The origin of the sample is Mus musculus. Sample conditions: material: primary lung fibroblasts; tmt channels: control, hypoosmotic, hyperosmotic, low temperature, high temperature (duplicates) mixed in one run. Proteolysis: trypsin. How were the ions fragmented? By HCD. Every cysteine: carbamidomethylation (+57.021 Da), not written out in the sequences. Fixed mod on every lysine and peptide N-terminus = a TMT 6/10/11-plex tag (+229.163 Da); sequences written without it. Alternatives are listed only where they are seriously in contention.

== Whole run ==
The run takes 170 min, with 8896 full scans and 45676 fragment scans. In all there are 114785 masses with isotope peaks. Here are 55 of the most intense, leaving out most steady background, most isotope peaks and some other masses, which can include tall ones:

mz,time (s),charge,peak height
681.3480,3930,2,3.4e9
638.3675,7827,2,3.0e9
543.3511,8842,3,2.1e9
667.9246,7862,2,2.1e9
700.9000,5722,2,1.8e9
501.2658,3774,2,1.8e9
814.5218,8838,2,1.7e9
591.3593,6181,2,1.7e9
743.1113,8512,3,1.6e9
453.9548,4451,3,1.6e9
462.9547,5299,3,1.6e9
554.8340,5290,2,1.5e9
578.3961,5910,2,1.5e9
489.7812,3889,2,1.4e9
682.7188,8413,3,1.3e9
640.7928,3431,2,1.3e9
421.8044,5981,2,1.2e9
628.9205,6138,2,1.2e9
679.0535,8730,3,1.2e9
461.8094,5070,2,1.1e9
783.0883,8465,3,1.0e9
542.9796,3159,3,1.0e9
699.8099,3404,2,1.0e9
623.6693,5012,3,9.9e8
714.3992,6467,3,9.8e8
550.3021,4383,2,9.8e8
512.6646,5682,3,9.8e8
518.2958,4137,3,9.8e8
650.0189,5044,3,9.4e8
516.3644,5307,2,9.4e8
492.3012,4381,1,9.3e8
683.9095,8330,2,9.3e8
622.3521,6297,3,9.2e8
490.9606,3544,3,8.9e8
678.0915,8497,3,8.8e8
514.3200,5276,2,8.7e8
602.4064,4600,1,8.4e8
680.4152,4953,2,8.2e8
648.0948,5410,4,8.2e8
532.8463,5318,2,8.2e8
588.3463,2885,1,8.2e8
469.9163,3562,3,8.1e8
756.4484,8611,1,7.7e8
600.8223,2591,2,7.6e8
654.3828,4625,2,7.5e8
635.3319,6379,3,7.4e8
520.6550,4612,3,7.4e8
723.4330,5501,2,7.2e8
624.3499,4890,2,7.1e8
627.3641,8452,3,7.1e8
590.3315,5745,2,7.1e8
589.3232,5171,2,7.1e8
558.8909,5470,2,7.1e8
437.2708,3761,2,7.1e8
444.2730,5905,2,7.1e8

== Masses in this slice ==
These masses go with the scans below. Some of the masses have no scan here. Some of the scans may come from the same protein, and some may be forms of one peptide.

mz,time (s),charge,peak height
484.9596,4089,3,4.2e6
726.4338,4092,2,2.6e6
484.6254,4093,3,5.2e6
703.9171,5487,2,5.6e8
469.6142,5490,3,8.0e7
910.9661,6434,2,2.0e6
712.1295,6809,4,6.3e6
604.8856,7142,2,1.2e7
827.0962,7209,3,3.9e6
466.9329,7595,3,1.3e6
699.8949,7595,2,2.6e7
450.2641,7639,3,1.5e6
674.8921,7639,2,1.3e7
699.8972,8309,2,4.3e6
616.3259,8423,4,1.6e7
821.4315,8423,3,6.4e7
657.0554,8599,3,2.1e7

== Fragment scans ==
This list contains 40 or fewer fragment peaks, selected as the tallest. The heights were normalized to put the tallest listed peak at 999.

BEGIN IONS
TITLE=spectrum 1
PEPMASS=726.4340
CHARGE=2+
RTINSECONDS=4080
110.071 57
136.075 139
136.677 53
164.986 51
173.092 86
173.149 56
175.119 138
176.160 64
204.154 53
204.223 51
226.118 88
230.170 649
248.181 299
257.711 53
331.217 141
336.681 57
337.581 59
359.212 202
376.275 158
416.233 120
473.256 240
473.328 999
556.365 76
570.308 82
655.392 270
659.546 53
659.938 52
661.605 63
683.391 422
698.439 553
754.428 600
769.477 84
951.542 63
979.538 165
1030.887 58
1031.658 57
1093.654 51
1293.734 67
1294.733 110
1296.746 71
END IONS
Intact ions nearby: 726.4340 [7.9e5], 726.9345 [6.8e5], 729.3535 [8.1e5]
Candidate peptides: {"EGGPLAPQPK": "secure"}
From: Inactive rhomboid protein 1 (Rhbdf1, Q6PIX5)
Ions assigned: {"376.275": "y1+", "473.328": "y2+", "698.439": "y4+", "769.477": "y5+", "1093.654": "y9+", "359.212": "b1+", "416.233": "b2+", "473.256": "b3+", "570.308": "b4+", "683.391": "b5+", "754.428": "b6+", "979.538": "b8+", "331.217": "a1+", "655.392": "a5+", "951.542": "a8+", "226.118": "int PQ", "230.170": "tag ion"}

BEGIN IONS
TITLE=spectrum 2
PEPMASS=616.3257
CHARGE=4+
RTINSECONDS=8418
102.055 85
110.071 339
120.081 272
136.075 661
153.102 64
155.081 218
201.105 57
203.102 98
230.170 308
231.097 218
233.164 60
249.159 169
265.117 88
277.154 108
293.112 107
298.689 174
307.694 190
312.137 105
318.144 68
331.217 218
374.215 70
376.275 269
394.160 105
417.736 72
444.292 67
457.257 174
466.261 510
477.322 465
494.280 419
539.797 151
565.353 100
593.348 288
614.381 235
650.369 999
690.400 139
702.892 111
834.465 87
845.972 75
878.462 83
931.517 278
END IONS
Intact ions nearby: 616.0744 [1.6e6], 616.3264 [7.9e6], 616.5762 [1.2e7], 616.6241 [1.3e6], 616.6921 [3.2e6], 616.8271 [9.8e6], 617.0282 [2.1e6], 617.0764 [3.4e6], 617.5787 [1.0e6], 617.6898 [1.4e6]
Candidate peptides: {"TYVGPMTEYLFPGYHTK": "secure"}
From: Multifunctional procollagen lysine hydroxylase and glycosyltransferase LH3 (Plod3, Q9R0E1)
Ions assigned: {"376.275": "y1+", "477.322": "y2+", "614.381": "y3+", "307.694": "y3++", "834.465": "y5+", "417.736": "y5++", "931.517": "y6+", "466.261": "y6++", "539.797": "y7++", "331.217": "b1+", "494.280": "b2+", "593.348": "b3+", "650.369": "b4+", "878.462": "b6+", "298.689": "y3-H2O++", "457.257": "y6-H2O++", "565.353": "a3+", "155.081": "int GP", "203.102": "int TE-CO", "231.097": "int TE", "249.159": "int YL-CO", "265.117": "int EY-CO", "277.154": "int YL", "293.112": "int EY", "318.144": "int PGY", "394.160": "int TEY", "102.055": "immonium E", "110.071": "immonium H", "120.081": "immonium F", "136.075": "immonium Y", "230.170": "tag ion"}

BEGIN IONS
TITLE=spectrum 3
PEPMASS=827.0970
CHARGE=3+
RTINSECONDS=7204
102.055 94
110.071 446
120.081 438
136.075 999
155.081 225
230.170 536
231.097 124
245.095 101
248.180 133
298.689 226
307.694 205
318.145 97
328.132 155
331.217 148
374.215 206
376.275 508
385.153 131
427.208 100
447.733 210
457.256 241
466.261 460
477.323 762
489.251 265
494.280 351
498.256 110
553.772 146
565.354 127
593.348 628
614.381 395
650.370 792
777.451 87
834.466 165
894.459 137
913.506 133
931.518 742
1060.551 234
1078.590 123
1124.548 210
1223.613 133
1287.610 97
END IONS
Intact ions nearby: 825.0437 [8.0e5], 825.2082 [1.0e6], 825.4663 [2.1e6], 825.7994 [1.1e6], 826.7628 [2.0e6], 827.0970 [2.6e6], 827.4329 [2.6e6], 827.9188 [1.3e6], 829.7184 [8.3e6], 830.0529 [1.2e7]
Candidate peptides: {"TYVGPM[+15.9949]TEYLFPGYHTK selected as M+1": "probable"}
From: Multifunctional procollagen lysine hydroxylase and glycosyltransferase LH3 (Plod3, Q9R0E1)
Ions assigned: {"376.275": "y1+", "477.323": "y2+", "614.381": "y3+", "307.694": "y3++", "777.451": "y4+", "834.466": "y5+", "931.518": "y6+", "466.261": "y6++", "1078.590": "y7+", "331.217": "b1+", "494.280": "b2+", "593.348": "b3+", "650.370": "b4+", "894.459": "b6+", "1124.548": "b8+", "1287.610": "b9+", "298.689": "y3-H2O++", "913.506": "y6-H2O+", "457.256": "y6-H2O++", "1060.551": "b8-CH4SO+", "1223.613": "b9-CH4SO+", "565.354": "a3+", "155.081": "int GP", "231.097": "int TE", "245.095": "int PM[+15.9949]", "318.145": "int PGY", "102.055": "immonium E", "110.071": "immonium H", "120.081": "immonium F", "136.075": "immonium Y", "230.170": "tag ion"}

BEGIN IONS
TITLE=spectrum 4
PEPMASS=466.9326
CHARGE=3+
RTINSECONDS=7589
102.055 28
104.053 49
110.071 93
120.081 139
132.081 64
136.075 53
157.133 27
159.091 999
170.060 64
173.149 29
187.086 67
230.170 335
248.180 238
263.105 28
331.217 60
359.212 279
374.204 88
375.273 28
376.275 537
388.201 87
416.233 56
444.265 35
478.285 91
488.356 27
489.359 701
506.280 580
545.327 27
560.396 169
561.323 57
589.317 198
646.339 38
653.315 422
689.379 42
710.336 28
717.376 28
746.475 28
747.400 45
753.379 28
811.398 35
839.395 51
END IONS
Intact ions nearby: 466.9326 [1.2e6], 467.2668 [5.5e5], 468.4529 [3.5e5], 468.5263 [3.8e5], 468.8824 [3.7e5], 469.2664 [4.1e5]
Candidate peptides: {"EFM[+15.9949]WALK": "secure"}
From: Myotrophin (Mtpn, P62774)
Ions assigned: {"376.275": "y1+", "489.359": "y2+", "560.396": "y3+", "746.475": "y4+", "359.212": "b1+", "506.280": "b2+", "653.315": "b3+", "839.395": "b4+", "589.317": "b3-CH4SO+", "331.217": "a1+", "478.285": "a2+", "811.398": "a4+", "102.055": "immonium E", "104.053": "immonium M", "120.081": "immonium F", "159.091": "immonium W", "230.170": "tag ion"}

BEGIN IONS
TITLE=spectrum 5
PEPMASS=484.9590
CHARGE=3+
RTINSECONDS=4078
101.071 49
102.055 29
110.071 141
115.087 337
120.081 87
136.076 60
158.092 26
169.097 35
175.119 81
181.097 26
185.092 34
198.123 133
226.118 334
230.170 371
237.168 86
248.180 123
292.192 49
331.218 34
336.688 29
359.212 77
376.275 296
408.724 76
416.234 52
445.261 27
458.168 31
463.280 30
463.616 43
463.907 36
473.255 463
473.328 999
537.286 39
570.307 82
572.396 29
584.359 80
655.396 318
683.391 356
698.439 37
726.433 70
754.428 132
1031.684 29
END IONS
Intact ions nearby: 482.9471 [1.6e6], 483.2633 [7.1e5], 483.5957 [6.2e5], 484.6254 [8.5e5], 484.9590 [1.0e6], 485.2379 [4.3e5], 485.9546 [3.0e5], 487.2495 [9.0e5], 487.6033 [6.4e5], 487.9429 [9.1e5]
Candidate peptides: {"EGGPLAPQPK selected as M+1": "secure"}
From: Inactive rhomboid protein 1 (Rhbdf1, Q6PIX5)
Ions assigned: {"376.275": "y1+", "473.328": "y2+", "237.168": "y2++", "698.439": "y4+", "359.212": "b1+", "416.234": "b2+", "473.255": "b3+", "570.307": "b4+", "683.391": "b5+", "754.428": "b6+", "584.359": "y3-NH3+", "331.218": "a1+", "445.261": "a3+", "655.396": "a5+", "726.433": "precursor++", "169.097": "int AP", "198.123": "int PQ-CO", "226.118": "int PQ", "101.071": "immonium Q", "102.055": "immonium E", "230.170": "tag ion"}

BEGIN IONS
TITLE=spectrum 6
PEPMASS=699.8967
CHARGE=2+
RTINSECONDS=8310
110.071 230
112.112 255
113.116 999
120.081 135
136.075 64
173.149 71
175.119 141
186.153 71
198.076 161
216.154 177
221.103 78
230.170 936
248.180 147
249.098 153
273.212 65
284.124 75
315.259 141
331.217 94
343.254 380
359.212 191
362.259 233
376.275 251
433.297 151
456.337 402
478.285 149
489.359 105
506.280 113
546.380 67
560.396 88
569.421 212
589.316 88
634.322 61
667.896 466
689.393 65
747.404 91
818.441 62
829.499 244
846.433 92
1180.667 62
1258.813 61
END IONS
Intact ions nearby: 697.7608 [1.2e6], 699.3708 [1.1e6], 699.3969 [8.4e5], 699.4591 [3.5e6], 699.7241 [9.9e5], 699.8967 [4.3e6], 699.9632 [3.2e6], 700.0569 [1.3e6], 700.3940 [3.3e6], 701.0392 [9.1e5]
The same neutral mass as scan 4, in a different charge state, but 12 min later. The peaks in common include that scan's b1+, b2+, y1+, y2+ and y3+.
Candidate peptides: {"EFM[+15.9949]WALK": "probable"}
From: Myotrophin (Mtpn, P62774)
Ions assigned: {"376.275": "y1+", "489.359": "y2+", "560.396": "y3+", "359.212": "b1+", "506.280": "b2+", "589.316": "b3-CH4SO+", "846.433": "b5-CH4SO+", "331.217": "a1+", "478.285": "a2+", "667.896": "precursor-CH4SO++", "120.081": "immonium F", "230.170": "tag ion"}

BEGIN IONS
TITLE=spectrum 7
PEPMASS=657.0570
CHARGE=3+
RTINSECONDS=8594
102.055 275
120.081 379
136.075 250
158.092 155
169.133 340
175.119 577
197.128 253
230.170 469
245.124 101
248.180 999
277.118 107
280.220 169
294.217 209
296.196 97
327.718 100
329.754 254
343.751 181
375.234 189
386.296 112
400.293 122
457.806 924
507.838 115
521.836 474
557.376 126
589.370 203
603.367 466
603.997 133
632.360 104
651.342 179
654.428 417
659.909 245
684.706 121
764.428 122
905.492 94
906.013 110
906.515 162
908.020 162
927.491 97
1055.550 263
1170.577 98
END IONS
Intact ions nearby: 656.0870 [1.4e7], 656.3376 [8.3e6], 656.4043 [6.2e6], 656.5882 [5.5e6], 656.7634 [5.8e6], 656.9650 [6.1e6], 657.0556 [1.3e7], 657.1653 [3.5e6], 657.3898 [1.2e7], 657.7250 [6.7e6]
Candidate peptides: {"KVLDQYIFELSR": "secure"}
From: Vitamin D-binding protein (GC, Q3MHN5, Bos taurus), a common contaminant
Ions assigned: {"175.119": "y1+", "375.234": "y3+", "651.342": "y5+", "764.428": "y6+", "927.491": "y7+", "1055.550": "y8+", "1170.577": "y9+", "294.217": "b1++", "343.751": "b2++", "400.293": "b3++", "457.806": "b4++", "521.836": "b5++", "603.367": "b6++", "659.909": "b7++", "158.092": "y1-NH3+", "245.124": "y2-NH3+", "277.118": "int FE", "102.055": "immonium E", "120.081": "immonium F", "136.075": "immonium Y", "230.170": "tag ion"}

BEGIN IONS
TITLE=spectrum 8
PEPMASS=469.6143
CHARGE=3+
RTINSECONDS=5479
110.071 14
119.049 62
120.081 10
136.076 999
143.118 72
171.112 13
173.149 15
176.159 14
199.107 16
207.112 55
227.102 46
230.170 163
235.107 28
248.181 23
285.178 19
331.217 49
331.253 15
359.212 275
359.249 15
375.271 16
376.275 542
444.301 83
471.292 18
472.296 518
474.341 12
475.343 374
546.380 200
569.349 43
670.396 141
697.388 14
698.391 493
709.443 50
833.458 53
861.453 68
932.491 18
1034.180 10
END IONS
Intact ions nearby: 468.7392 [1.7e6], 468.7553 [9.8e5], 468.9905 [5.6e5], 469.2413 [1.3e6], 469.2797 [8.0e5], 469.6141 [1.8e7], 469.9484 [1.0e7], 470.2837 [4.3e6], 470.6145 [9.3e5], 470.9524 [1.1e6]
Candidate peptides: {"ELPEYAVK": "secure"}
From: Vitamin D-binding protein (GC, Q3MHN5, Bos taurus), a common contaminant
Ions assigned: {"376.275": "y1+", "475.343": "y2+", "546.380": "y3+", "709.443": "y4+", "359.212": "b1+", "472.296": "b2+", "569.349": "b3+", "698.391": "b4+", "861.453": "b5+", "932.491": "b6+", "359.249": "y1-NH3+", "331.217": "a1+", "444.301": "a2+", "670.396": "a4+", "833.458": "a5+", "143.118": "int AV-CO", "171.112": "int AV", "199.107": "int PE-CO", "207.112": "int YA-CO", "227.102": "int PE", "235.107": "int YA", "136.076": "immonium Y", "230.170": "tag ion"}

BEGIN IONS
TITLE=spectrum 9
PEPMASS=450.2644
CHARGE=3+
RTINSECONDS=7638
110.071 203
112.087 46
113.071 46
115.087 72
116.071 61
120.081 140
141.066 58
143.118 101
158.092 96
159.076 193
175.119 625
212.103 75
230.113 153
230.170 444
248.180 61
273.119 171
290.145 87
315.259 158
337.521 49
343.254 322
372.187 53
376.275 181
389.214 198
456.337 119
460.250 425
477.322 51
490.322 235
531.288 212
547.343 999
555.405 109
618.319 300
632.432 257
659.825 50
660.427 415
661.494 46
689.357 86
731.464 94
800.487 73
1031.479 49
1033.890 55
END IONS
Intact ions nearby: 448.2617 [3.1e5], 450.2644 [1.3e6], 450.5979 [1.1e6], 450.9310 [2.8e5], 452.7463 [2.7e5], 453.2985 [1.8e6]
Candidate peptides: {"LFGLASAAVDR": "secure"}
From: Conserved oligomeric Golgi complex subunit 7 (Cog7, Q3UM29)
Ions assigned: {"175.119": "y1+", "290.145": "y2+", "389.214": "y3+", "460.250": "y4+", "531.288": "y5+", "618.319": "y6+", "689.357": "y7+", "343.254": "b1+", "490.322": "b2+", "547.343": "b3+", "660.427": "b4+", "731.464": "b5+", "158.092": "y1-NH3+", "273.119": "y2-NH3+", "372.187": "y3-NH3+", "800.487": "b6-H2O+", "315.259": "a1+", "632.432": "a4+", "141.066": "int AS-H2O", "159.076": "int AS", "212.103": "int ASA-H2O", "230.113": "int ASA", "112.087": "immonium R-NH3", "120.081": "immonium F", "230.170": "tag ion"}

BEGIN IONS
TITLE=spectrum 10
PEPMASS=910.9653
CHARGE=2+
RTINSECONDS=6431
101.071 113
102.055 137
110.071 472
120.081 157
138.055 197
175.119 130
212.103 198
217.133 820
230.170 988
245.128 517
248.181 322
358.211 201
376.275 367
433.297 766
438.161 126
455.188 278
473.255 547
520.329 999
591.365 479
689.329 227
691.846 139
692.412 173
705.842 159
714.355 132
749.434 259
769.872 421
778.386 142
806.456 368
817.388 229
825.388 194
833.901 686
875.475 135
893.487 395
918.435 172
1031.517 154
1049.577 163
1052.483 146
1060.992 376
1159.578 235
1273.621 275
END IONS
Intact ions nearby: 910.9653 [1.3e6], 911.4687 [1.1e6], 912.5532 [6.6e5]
Candidate peptides: unassigned

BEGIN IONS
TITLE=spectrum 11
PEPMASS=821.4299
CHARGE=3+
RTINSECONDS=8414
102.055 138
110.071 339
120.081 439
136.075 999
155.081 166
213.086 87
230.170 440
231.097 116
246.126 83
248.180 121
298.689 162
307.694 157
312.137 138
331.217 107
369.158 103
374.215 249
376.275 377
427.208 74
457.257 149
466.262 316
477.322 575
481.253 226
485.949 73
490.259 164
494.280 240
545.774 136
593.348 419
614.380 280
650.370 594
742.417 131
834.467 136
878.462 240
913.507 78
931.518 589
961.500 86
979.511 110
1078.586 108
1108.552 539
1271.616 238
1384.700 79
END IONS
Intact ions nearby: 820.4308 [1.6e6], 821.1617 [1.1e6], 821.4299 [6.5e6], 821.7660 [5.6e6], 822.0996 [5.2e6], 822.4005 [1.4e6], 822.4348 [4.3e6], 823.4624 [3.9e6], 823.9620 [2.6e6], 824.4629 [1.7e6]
Same neutral mass as scan 2, in a different charge state and at about the same time. Recurring here: that scan's b6+, y1+, y2+, y3+, y3++, y5+, y6+ and y6++.
Candidate peptides: {"TYVGPMTEYLFPGYHTK": "secure"}
From: Multifunctional procollagen lysine hydroxylase and glycosyltransferase LH3 (Plod3, Q9R0E1)
Ions assigned: {"376.275": "y1+", "477.322": "y2+", "614.380": "y3+", "307.694": "y3++", "834.467": "y5+", "931.518": "y6+", "466.262": "y6++", "1078.586": "y7+", "331.217": "b1+", "494.280": "b2+", "593.348": "b3+", "650.370": "b4+", "878.462": "b6+", "979.511": "b7+", "1108.552": "b8+", "1271.616": "b9+", "1384.700": "b10+", "298.689": "y3-H2O++", "913.507": "y6-H2O+", "457.257": "y6-H2O++", "961.500": "b7-H2O+", "155.081": "int GP", "213.086": "int TE-H2O", "231.097": "int TE", "102.055": "immonium E", "110.071": "immonium H", "120.081": "immonium F", "136.075": "immonium Y", "230.170": "tag ion"}

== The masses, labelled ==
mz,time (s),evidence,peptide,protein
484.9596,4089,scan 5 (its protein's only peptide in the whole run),EGGPLAPQPK selected as M+1,Rhbdf1 (rests on one peptide)
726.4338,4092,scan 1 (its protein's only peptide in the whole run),EGGPLAPQPK,Rhbdf1 (rests on one peptide)
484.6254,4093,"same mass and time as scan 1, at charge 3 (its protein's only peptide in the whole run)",EGGPLAPQPK,Rhbdf1 (rests on one peptide)
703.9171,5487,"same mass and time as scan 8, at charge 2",ELPEYAVK,"GC of Bos taurus, a contaminant"
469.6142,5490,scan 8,ELPEYAVK,"GC of Bos taurus, a contaminant"
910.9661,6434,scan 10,unknown,-
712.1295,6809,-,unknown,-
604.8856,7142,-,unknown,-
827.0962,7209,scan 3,TYVGPM[+15.9949]TEYLFPGYHTK selected as M+1,Plod3
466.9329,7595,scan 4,EFM[+15.9949]WALK,Mtpn
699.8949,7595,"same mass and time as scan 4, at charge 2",EFM[+15.9949]WALK,Mtpn
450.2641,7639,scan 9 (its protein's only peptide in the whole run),LFGLASAAVDR,Cog7 (rests on one peptide)
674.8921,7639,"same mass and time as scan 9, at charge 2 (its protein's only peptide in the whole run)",LFGLASAAVDR,Cog7 (rests on one peptide)
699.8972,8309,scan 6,EFM[+15.9949]WALK,Mtpn
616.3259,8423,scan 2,TYVGPMTEYLFPGYHTK,Plod3
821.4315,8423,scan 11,TYVGPMTEYLFPGYHTK,Plod3
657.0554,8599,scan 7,KVLDQYIFELSR,"GC of Bos taurus, a contaminant"

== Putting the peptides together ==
- Scans 7 and 8: 2 peptides of Vitamin D-binding protein (GC, Q3MHN5, Bos taurus), a common contaminant. These scans cover residues 276-283 and 340-351 of its 474 residues.